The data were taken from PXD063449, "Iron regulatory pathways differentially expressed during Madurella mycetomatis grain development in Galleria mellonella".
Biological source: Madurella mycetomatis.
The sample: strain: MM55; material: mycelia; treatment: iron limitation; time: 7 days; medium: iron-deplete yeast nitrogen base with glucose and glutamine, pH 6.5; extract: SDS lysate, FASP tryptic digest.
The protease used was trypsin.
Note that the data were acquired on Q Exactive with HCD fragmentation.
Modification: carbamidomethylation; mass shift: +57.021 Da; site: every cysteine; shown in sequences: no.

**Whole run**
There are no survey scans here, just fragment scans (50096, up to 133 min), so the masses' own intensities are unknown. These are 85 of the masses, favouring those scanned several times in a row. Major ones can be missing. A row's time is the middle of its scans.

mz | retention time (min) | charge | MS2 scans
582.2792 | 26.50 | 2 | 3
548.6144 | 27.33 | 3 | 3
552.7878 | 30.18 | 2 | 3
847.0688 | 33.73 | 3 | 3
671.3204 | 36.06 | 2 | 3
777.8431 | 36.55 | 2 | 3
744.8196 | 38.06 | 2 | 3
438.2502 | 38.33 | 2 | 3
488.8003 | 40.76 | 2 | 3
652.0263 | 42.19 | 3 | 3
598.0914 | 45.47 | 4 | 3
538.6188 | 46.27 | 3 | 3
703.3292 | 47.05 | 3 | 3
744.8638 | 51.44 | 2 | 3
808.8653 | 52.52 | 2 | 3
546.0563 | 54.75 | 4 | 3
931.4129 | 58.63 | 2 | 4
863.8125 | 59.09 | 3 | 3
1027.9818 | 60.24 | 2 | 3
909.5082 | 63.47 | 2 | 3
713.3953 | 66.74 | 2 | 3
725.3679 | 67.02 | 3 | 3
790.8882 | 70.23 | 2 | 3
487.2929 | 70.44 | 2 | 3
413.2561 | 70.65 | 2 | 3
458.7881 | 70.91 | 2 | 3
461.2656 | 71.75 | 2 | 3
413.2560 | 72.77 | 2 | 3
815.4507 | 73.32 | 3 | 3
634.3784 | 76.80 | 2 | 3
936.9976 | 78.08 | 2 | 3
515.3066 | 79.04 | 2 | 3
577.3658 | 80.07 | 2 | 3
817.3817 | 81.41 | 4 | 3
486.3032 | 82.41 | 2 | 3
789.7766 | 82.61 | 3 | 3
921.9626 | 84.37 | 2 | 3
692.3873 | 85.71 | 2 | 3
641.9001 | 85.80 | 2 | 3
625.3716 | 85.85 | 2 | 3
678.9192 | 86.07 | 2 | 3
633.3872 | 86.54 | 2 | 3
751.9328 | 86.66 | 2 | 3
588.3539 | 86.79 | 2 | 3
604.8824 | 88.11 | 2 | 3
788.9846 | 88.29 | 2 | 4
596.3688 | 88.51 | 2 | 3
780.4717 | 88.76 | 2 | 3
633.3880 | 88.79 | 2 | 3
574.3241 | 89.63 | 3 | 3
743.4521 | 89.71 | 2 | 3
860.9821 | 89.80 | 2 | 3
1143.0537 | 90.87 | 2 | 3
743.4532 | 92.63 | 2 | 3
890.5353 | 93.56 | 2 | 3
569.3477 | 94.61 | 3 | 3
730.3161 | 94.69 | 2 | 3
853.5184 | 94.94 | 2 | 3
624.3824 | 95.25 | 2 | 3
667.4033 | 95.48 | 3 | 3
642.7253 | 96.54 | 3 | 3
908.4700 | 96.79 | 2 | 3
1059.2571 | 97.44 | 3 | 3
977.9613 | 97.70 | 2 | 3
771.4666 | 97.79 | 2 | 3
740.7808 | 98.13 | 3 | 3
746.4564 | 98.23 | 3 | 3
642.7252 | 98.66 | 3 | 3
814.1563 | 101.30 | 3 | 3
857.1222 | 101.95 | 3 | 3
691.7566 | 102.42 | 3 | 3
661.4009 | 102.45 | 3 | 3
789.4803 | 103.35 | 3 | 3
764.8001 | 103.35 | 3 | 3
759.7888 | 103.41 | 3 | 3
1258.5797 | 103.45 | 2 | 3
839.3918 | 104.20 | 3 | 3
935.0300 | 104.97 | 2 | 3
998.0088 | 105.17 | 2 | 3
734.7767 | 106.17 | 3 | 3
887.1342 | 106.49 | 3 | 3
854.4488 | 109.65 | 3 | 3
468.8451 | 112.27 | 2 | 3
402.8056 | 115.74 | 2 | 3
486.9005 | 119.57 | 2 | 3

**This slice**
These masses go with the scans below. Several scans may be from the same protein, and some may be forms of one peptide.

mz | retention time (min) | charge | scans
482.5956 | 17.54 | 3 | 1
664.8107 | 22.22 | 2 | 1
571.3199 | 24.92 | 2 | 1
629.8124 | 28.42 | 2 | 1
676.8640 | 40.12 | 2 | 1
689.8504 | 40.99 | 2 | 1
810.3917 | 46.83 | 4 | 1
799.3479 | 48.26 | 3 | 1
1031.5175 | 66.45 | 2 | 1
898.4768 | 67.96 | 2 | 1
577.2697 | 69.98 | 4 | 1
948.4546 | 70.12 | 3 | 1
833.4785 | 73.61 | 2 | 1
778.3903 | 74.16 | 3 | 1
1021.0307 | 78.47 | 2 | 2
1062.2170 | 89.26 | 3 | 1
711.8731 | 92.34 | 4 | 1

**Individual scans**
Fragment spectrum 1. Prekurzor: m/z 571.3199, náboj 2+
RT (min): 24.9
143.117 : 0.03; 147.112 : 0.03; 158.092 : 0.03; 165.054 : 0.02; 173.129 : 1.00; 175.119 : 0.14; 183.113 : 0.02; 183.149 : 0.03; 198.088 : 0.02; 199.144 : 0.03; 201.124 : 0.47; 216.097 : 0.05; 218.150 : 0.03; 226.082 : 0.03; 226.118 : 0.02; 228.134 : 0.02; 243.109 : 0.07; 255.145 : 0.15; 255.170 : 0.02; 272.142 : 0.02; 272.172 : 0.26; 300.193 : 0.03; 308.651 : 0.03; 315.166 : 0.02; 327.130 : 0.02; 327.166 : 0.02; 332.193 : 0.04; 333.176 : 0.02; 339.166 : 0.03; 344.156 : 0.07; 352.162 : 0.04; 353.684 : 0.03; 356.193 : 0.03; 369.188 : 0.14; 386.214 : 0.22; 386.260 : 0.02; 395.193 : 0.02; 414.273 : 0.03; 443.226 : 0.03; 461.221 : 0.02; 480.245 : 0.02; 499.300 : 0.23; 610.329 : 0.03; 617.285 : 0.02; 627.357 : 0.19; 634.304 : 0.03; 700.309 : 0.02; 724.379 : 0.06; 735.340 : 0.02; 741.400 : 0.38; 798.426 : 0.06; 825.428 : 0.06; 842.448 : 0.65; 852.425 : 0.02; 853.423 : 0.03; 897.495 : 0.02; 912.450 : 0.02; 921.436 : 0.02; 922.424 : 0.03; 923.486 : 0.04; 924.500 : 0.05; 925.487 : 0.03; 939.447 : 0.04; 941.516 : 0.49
Peptide call: SIVTNQINPR
Assignment confidence: 0.99
Annotated peaks:
- 175.119: y1
- 272.172: y2
- 386.214: y3
- 499.300: y4
- 627.357: y5
- 741.400: y6
- 842.448: y7
- 941.516: y8
- 201.124: b2
- 300.193: b3
- 158.092: y1-NH3
- 255.145: y2-NH3
- 369.188: y3-NH3
- 610.329: y5-NH3
- 724.379: y6-NH3
- 825.428: y7-NH3
- 183.113: b2-H2O
- 173.129: a2
- 198.088: int. TN-H2O
- 216.097: int. TN
- 228.134: int. IN
- 243.109: int. NQ
- 315.166: int. VTN
- 344.156: int. TNQ
- 356.193: int. NQI
- 443.226: int. VTNQ

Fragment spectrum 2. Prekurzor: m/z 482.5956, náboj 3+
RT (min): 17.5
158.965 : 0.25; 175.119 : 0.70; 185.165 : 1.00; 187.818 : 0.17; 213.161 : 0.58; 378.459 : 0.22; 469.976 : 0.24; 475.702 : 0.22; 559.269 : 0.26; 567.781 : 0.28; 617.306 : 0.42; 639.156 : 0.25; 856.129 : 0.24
Peptide call: VLVSAGGAGHRHER
Assignment confidence: 0.60
Competing matches: other 0.40
Annotated peaks:
- 175.119: y1
- 567.781: y11++
- 617.306: y12++
- 213.161: b2
- 559.269: y11-NH3++
- 185.165: a2

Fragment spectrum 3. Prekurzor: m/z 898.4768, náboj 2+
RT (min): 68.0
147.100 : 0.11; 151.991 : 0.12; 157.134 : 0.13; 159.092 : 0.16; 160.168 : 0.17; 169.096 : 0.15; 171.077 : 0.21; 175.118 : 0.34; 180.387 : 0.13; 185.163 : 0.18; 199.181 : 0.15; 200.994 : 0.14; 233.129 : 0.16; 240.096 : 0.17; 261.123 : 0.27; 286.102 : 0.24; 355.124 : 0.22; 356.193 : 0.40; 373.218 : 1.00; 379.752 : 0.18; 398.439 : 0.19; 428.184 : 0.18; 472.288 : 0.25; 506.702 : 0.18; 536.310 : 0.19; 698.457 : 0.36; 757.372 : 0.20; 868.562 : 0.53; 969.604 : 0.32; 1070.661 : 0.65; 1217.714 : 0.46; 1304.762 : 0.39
Peptide call: STDSTSFTTGLILVPTR
Assignment confidence: 0.99
Annotated peaks:
- 175.118: y1
- 373.218: y3
- 472.288: y4
- 698.457: y6
- 868.562: y8
- 969.604: y9
- 1070.661: y10
- 1217.714: y11
- 1304.762: y12
- 356.193: y3-NH3
- 171.077: b2-H2O
- 286.102: b3-H2O

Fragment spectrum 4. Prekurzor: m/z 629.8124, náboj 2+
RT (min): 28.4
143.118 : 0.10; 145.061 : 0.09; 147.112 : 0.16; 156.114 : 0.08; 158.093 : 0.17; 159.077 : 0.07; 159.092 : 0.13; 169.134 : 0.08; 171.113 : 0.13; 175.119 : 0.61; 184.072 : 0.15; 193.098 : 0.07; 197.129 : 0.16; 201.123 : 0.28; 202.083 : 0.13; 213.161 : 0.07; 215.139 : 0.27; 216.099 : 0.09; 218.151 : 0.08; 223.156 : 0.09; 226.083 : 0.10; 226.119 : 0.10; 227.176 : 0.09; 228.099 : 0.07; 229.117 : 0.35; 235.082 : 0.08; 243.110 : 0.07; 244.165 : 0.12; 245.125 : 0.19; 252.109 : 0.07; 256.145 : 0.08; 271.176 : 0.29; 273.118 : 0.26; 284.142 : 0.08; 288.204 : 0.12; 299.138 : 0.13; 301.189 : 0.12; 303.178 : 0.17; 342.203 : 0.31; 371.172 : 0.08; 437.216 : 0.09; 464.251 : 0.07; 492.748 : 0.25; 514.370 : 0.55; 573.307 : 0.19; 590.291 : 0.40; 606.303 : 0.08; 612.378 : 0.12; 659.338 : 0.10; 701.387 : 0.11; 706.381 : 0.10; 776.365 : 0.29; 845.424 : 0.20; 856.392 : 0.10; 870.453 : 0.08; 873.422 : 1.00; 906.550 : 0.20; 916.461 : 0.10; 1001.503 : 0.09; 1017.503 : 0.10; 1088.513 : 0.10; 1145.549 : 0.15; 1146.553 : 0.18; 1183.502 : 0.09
Peptide call: IGSGAPWSAEQR
Assignment confidence: 0.99
Annotated peaks:
- 175.119: y1
- 303.178: y2
- 590.291: y5
- 776.365: y6
- 873.422: y7
- 437.216: y7++
- 1088.513: y10
- 1145.549: y11
- 171.113: b2
- 158.093: y1-NH3
- 856.392: y7-NH3
- 143.118: a2
- 184.072: int. GSG-H2O
- 202.083: int. GSG
- 216.099: int. SGA
- 226.119: int. GAP
- 273.118: int. GSGA
- 371.172: int. PWS
- 159.092: imm W
- 1146.553: y11 iso1

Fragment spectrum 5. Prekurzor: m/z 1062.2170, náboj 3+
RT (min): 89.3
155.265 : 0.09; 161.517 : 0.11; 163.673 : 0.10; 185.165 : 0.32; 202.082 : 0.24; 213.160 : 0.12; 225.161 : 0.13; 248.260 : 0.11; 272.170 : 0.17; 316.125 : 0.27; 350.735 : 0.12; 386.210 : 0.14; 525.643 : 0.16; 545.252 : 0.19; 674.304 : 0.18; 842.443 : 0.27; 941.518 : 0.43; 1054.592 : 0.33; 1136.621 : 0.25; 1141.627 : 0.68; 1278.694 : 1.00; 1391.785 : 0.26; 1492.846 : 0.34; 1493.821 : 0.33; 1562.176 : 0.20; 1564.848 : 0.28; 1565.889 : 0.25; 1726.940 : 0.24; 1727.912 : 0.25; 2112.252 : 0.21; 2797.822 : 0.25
Against scan 1, the neutral mass is about 2043.00 Da heavier. Shared peaks include that scan's y2, y3, y7 and y8.
Peptide call: LVSNNWSISQESLYATIHSIVTNQINPR
Assignment confidence: 0.90
Annotated peaks:
- 272.170: y2
- 386.210: y3
- 842.443: y7
- 941.518: y8
- 1054.592: y9
- 1141.627: y10
- 1278.694: y11
- 1391.785: y12
- 1492.846: y13
- 1726.940: y15
- 213.160: b2
- 185.165: a2
- 202.082: int. SN
- 316.125: int. SNN

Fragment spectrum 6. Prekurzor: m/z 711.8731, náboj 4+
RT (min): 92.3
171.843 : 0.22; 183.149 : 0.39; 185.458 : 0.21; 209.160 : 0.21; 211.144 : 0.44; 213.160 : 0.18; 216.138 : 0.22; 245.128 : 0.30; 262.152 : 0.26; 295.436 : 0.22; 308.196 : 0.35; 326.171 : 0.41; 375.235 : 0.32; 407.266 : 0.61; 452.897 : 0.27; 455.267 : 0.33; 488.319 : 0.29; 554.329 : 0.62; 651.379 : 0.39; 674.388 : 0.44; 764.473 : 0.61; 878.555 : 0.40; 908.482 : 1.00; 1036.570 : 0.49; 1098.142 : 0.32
Peptide call: FPPIVPILVGDGSEEEEKSFGELLSR
Assignment confidence: 0.90
Annotated peaks:
- 262.152: y2
- 375.235: y3
- 488.319: y4
- 674.388: y6
- 908.482: y8
- 1036.570: y9
- 245.128: b2
- 455.267: b4
- 554.329: b5
- 651.379: b6
- 764.473: b7
- 183.149: int. PI-CO
- 211.144: int. PI
- 213.160: int. IV
- 308.196: int. PPI
- 407.266: int. PPIV

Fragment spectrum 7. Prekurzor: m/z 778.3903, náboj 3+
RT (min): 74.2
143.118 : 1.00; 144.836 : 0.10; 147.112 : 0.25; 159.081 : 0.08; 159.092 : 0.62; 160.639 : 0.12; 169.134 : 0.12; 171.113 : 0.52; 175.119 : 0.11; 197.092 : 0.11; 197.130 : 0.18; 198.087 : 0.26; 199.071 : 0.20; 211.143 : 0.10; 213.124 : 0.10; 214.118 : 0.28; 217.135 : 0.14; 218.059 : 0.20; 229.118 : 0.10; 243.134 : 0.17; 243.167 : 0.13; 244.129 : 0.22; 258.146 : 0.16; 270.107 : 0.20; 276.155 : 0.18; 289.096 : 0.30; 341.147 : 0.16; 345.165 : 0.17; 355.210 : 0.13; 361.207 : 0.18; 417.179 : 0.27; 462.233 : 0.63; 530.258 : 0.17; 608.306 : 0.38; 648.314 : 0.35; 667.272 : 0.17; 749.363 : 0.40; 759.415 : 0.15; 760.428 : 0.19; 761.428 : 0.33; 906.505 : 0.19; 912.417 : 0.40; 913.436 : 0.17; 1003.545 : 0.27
Peptide call: GCALTTFDKYATPFGDLIVDK via the M+1 peak
Assignment confidence: 0.90
Annotated peaks:
- 147.112: y1
- 361.207: y3
- 759.415: y7
- 1003.545: y9
- 218.059: b2
- 289.096: b3
- 244.129: y2-H2O

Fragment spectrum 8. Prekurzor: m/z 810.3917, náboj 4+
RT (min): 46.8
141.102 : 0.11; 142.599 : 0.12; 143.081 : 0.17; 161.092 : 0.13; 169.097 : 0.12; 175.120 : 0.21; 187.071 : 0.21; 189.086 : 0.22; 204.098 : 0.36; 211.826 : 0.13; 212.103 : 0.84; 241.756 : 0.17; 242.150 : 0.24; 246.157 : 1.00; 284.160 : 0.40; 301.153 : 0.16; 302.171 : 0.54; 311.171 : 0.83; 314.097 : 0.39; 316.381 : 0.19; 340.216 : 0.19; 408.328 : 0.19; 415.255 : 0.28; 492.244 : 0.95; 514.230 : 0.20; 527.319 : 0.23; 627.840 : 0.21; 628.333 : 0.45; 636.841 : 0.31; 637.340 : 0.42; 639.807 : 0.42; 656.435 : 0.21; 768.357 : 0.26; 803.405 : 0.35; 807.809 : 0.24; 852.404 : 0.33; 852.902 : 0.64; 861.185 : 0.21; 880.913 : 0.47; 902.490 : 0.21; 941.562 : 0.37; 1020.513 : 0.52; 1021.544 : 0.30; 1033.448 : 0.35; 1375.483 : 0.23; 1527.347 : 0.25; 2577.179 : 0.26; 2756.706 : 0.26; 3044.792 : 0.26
Peptide call: AALLHGEGEAAVEEVGPAAADSEIGPDRYDAR via the M+2 peak
Assignment confidence: 0.90
Annotated peaks:
- 175.120: y1
- 246.157: y2
- 639.807: y11++
- 768.357: y14++
- 852.404: y16++
- 880.913: y17++
- 143.081: b2
- 1020.513: b11
- 242.150: int. AAV
- 311.171: int. PAAA
- 852.902: y16++ iso1

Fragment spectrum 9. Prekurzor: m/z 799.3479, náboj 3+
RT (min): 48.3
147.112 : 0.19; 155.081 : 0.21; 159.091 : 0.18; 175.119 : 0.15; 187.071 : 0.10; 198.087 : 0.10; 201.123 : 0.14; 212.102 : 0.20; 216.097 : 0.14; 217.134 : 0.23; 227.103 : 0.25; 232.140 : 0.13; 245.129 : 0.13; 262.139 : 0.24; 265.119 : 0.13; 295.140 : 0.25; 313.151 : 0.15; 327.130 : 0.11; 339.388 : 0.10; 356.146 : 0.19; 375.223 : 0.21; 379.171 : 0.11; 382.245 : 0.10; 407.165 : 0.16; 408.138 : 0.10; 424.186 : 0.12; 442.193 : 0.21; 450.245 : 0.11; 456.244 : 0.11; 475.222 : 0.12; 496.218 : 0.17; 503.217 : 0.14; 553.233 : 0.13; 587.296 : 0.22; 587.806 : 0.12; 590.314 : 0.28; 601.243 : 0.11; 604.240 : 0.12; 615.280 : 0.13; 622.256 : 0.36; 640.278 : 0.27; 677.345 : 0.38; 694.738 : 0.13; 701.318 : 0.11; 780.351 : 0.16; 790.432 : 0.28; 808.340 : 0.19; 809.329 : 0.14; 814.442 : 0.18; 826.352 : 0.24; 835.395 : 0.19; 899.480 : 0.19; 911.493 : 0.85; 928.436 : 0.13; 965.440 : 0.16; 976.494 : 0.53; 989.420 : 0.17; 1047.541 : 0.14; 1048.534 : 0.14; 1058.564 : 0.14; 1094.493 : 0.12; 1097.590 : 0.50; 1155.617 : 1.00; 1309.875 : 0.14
Peptide call: EASHAGSWYEDDAGELSSQLDK via the M+1 peak
Assignment confidence: 0.99
Annotated peaks:
- 147.112: y1
- 262.139: y2
- 375.223: y3
- 590.314: y5
- 677.345: y6
- 790.432: y7
- 976.494: y9
- 1047.541: y10
- 496.218: b5
- 553.233: b6
- 640.278: b7
- 826.352: b8
- 989.420: b9
- 407.165: b4-H2O
- 622.256: b7-H2O
- 808.340: b8-H2O
- 198.087: int. AGS-H2O
- 216.097: int. AGS
- 408.138: int. YED
- 159.091: imm W

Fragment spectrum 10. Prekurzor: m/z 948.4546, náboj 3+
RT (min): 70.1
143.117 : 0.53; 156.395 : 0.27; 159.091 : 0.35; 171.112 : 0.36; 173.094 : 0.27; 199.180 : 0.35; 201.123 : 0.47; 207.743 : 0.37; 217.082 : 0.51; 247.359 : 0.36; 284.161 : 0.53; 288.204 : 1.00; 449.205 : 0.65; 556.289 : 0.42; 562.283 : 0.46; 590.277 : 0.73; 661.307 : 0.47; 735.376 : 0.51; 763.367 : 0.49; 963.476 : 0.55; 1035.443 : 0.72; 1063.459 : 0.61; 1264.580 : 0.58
Peptide call: GIYDIIIASDEKSEVFGDETAGEGEAK
Assignment confidence: 0.60
Competing matches: other 0.40
Annotated peaks:
- 590.277: y6
- 661.307: y7
- 1063.459: y11
- 171.112: b2
- 449.205: b4
- 562.283: b5
- 201.123: y2-NH3
- 143.117: a2

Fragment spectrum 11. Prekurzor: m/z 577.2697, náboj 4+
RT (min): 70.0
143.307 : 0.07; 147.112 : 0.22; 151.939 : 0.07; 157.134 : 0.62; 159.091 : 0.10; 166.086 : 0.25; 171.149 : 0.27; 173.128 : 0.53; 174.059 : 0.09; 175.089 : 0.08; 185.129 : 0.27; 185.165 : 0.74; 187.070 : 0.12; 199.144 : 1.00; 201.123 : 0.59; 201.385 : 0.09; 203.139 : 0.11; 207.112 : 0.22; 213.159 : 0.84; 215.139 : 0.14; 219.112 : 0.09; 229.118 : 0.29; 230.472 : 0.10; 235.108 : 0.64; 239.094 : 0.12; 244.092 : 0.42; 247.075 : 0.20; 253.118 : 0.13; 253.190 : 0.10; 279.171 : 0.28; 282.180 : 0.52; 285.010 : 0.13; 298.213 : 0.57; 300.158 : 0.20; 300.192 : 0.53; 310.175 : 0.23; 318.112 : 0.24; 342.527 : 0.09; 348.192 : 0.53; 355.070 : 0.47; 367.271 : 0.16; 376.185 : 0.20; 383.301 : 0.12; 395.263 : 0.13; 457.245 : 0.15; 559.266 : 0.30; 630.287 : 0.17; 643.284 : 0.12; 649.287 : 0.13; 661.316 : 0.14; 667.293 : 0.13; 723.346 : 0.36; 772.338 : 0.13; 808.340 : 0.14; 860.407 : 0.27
Peptide call: ALDQMAMDAIESGIHHEFYK
Assignment confidence: 0.90
Annotated peaks:
- 147.112: y1
- 310.175: y2
- 457.245: y3
- 723.346: y5
- 860.407: y6
- 559.266: y9++
- 185.129: b2
- 300.158: b3
- 630.287: b6
- 157.134: a2

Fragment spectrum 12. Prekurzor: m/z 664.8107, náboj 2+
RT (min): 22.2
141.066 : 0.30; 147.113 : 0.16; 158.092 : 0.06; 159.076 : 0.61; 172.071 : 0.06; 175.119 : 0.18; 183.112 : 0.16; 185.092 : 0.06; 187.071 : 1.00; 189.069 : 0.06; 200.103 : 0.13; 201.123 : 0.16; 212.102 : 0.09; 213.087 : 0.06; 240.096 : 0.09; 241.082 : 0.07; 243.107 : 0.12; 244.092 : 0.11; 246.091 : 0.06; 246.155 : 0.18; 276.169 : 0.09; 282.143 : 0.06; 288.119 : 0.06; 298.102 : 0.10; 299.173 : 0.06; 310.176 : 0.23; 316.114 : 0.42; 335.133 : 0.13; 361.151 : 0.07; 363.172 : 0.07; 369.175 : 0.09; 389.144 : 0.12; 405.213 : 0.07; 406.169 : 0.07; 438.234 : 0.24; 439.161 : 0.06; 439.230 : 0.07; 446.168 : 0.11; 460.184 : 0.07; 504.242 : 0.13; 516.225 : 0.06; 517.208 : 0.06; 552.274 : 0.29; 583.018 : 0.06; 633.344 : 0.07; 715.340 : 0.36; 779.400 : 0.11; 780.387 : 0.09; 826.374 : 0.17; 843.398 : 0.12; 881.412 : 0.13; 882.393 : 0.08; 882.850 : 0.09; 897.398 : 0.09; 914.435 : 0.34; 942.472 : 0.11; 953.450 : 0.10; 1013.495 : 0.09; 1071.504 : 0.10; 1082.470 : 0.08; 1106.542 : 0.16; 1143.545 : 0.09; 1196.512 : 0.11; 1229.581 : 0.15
Peptide call: unidentified

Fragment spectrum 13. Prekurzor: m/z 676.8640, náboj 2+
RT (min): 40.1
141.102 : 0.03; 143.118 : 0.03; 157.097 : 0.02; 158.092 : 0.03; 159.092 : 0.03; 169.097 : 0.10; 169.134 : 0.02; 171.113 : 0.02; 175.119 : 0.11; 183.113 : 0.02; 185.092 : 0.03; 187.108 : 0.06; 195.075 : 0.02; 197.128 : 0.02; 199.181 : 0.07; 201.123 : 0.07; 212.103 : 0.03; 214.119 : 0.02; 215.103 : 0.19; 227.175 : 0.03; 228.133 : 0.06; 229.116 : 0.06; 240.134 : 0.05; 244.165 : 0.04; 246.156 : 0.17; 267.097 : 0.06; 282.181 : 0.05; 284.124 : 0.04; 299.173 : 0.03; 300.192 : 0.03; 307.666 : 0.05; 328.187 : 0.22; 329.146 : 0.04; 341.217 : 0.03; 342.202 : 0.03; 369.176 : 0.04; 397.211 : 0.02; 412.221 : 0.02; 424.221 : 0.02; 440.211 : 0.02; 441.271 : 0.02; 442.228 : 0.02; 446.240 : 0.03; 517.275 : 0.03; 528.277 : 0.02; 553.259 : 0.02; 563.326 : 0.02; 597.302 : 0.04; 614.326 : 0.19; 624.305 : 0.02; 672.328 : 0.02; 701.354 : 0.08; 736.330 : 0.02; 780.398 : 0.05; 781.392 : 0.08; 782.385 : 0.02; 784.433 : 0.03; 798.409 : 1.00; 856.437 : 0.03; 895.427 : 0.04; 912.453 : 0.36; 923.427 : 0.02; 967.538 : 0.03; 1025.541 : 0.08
Peptide call: VDLLNPSPAAEAR
Assignment confidence: 0.99
Annotated peaks:
- 175.119: y1
- 246.156: y2
- 446.240: y4
- 517.275: y5
- 614.326: y6
- 307.666: y6++
- 701.354: y7
- 798.409: y8
- 912.453: y9
- 1025.541: y10
- 215.103: b2
- 328.187: b3
- 441.271: b4
- 158.092: y1-NH3
- 597.302: y6-NH3
- 780.398: y8-H2O
- 781.392: y8-NH3
- 895.427: y9-NH3
- 187.108: a2
- 300.192: a3
- 141.102: int. PA-CO
- 157.097: int. PS-CO
- 169.097: int. PA
- 185.092: int. PS
- 199.181: int. LL-CO
- 212.103: int. NP
- 227.175: int. LL
- 228.133: int. LN
- 240.134: int. PAA
- 341.217: int. LLN
- 342.202: int. DLL
- 369.176: int. PAAE
- 412.221: int. LNPS
- 424.221: int. PSPAA
- 440.211: int. PAAEA
- 553.259: int. PSPAAE

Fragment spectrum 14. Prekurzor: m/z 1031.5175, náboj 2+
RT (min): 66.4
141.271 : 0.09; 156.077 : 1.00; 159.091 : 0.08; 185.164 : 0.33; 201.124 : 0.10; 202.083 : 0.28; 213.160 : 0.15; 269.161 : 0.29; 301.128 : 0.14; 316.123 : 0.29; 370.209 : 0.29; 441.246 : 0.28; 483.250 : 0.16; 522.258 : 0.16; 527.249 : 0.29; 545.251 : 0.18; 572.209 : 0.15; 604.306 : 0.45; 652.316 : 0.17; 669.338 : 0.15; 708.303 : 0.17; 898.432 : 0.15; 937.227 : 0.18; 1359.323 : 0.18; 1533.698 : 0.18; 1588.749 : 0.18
Peptide call: LVSNNWSISQESLYATIH
Assignment confidence: 0.90
Annotated peaks:
- 156.077: y1
- 269.161: y2
- 370.209: y3
- 441.246: y4
- 604.306: y5
- 213.160: b2
- 522.258: y9-H2O++
- 185.164: a2
- 201.124: int. SI
- 202.083: int. SN
- 301.128: int. NW
- 316.123: int. SNN
- 159.091: imm W

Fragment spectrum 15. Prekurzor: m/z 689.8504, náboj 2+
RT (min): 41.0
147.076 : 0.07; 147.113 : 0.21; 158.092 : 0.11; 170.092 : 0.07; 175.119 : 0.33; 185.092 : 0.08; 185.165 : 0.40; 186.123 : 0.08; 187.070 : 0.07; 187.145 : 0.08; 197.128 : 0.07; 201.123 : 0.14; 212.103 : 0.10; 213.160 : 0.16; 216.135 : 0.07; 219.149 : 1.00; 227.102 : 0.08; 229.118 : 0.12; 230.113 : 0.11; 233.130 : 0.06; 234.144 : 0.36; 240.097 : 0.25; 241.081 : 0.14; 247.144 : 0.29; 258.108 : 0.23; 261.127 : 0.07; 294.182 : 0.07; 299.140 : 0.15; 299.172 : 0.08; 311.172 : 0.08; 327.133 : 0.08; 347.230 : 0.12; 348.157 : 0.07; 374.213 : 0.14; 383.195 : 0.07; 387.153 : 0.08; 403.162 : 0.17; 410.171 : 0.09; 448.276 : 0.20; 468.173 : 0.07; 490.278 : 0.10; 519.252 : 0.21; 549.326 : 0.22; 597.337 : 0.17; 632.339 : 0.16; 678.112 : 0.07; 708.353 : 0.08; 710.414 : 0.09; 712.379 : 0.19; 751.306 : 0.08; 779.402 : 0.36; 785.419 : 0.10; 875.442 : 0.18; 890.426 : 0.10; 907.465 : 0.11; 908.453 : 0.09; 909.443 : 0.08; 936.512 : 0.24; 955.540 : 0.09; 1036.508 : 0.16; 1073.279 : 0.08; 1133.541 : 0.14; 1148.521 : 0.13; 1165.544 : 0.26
Peptide call: not identified

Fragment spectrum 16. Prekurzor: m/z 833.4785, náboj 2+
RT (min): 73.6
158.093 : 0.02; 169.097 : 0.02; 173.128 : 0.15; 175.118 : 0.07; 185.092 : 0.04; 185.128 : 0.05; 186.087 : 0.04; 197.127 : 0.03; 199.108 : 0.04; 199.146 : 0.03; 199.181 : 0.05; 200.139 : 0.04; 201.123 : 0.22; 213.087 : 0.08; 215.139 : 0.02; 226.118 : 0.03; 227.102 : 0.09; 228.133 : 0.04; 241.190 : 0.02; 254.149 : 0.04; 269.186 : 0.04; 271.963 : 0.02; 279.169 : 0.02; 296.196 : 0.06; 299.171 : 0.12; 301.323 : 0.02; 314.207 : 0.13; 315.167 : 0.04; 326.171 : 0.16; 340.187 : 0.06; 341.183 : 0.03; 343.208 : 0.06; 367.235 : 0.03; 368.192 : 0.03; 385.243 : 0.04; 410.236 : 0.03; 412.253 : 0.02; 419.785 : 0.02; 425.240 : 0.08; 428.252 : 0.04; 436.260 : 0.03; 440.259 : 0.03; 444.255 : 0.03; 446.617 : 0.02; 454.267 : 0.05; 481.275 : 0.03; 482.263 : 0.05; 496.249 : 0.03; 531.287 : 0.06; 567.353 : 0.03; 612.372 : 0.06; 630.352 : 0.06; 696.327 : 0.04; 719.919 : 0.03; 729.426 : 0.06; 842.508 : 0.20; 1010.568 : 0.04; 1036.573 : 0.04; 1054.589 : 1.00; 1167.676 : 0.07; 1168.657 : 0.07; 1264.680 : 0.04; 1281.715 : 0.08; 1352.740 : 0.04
Peptide call: SLLANIPDIVVSTPAR
Assignment confidence: 0.99
Annotated peaks:
- 175.118: y1
- 343.208: y3
- 444.255: y4
- 531.287: y5
- 630.352: y6
- 729.426: y7
- 842.508: y8
- 1054.589: y10
- 1167.676: y11
- 1281.715: y12
- 1352.740: y13
- 201.123: b2
- 314.207: b3
- 385.243: b4
- 612.372: b6
- 158.093: y1-NH3
- 1036.573: y10-H2O
- 1264.680: y12-NH3
- 296.196: b3-H2O
- 367.235: b4-H2O
- 481.275: b5-H2O
- 482.263: b5-NH3
- 173.128: a2
- 169.097: int. PA
- 185.092: int. PD-CO
- 185.128: int. LA
- 186.087: int. AN
- 199.108: int. TP
- 199.146: int. VV
- 200.139: int. NI-CO
- 213.087: int. PD
- 228.133: int. NI
- 299.171: int. LAN
- 326.171: int. IPD
- 412.253: int. LLAN
- 425.240: int. PDIV

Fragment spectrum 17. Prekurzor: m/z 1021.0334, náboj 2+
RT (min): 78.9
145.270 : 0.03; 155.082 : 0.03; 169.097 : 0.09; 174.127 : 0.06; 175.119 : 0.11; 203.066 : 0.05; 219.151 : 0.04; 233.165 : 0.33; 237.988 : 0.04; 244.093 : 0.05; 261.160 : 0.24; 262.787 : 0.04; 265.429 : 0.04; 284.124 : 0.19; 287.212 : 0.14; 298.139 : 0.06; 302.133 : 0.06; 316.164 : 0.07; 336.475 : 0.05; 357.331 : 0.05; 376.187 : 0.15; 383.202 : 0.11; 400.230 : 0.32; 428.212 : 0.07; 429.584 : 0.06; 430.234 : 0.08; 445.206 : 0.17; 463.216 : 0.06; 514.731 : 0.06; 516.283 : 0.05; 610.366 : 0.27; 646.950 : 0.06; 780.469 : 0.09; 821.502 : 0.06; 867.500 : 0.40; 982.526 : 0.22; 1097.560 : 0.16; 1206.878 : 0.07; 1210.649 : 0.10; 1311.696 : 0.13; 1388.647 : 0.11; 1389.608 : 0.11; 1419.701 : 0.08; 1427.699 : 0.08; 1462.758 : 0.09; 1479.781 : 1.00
Peptide call: FLDSVPATLDDSGLPIPGAR
Assignment confidence: 0.99
Annotated peaks:
- 175.119: y1
- 400.230: y4
- 610.366: y6
- 780.469: y8
- 867.500: y9
- 982.526: y10
- 1097.560: y11
- 1210.649: y12
- 1311.696: y13
- 1479.781: y15
- 261.160: b2
- 376.187: b3
- 463.216: b4
- 383.202: y4-NH3
- 1462.758: y15-NH3
- 445.206: b4-H2O
- 233.165: a2
- 155.082: int. PG
- 169.097: int. PA
- 203.066: int. DS
- 284.124: int. DSV-H2O
- 302.133: int. DSV

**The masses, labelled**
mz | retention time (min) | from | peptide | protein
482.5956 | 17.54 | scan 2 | VLVSAGGAGHRHER (uncertain) | Transmembrane protein 19 (A0A175VSB7), if the peptide is right
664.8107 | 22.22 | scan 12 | unlabelled | -
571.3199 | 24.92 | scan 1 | SIVTNQINPR | atp6
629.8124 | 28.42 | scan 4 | IGSGAPWSAEQR | Transmembrane protein 19 (A0A175VSB7)
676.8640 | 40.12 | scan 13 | VDLLNPSPAAEAR | 40S ribosomal protein S27 (A0A175VZQ6)
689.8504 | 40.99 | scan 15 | unlabelled | -
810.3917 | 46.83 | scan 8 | AALLHGEGEAAVEEVGPAAADSEIGPDRYDAR via the M+2 peak | Transmembrane protein 19 (A0A175VSB7)
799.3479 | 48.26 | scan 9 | EASHAGSWYEDDAGELSSQLDK via the M+1 peak | Protein MEMO1 (A0A175VS07)
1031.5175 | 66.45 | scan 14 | LVSNNWSISQESLYATIH | atp6
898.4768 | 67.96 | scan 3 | STDSTSFTTGLILVPTR | RNA helicase (A0A175WEL6)
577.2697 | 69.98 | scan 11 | ALDQMAMDAIESGIHHEFYK | Protein MEMO1 (A0A175VS07)
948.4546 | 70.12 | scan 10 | GIYDIIIASDEKSEVFGDETAGEGEAK (uncertain) | RNA helicase (A0A175WEL6), if the peptide is right
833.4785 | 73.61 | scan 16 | SLLANIPDIVVSTPAR | RNA helicase (A0A175WEL6)
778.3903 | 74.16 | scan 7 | GCALTTFDKYATPFGDLIVDK via the M+1 peak | Protein MEMO1 (A0A175VS07)
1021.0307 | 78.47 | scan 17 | FLDSVPATLDDSGLPIPGAR | Protein MEMO1 (A0A175VS07)
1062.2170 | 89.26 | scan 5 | LVSNNWSISQESLYATIHSIVTNQINPR | atp6
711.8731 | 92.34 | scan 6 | FPPIVPILVGDGSEEEEKSFGELLSR | Protein MEMO1 (A0A175VS07)

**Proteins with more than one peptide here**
- Scans 1, 5 and 14: 3 peptides of ATP synthase subunit a (atp6, J3JRF7). These scans cover residues 66-93 of its 262 residues.
- Scans 3 and 16: 2 peptides of RNA helicase (MMYC01_202749, A0A175WEL6). These scans cover residues 100-116 and 153-168 of its 610 residues. Scan 10 may belong here too.
- Scans 4 and 8: 2 peptides of Transmembrane protein 19 (MMYC01_210285, A0A175VSB7). These scans cover residues 218-229 and 298-329 of its 392 residues. Scan 2 may belong here too.
- Scans 6, 7, 9, 11 and 17: 5 peptides of Protein MEMO1 (MMYC01_208413, A0A175VS07). These scans cover residues 228-269, 313-333, 381-406 and 479-498 of its 563 residues.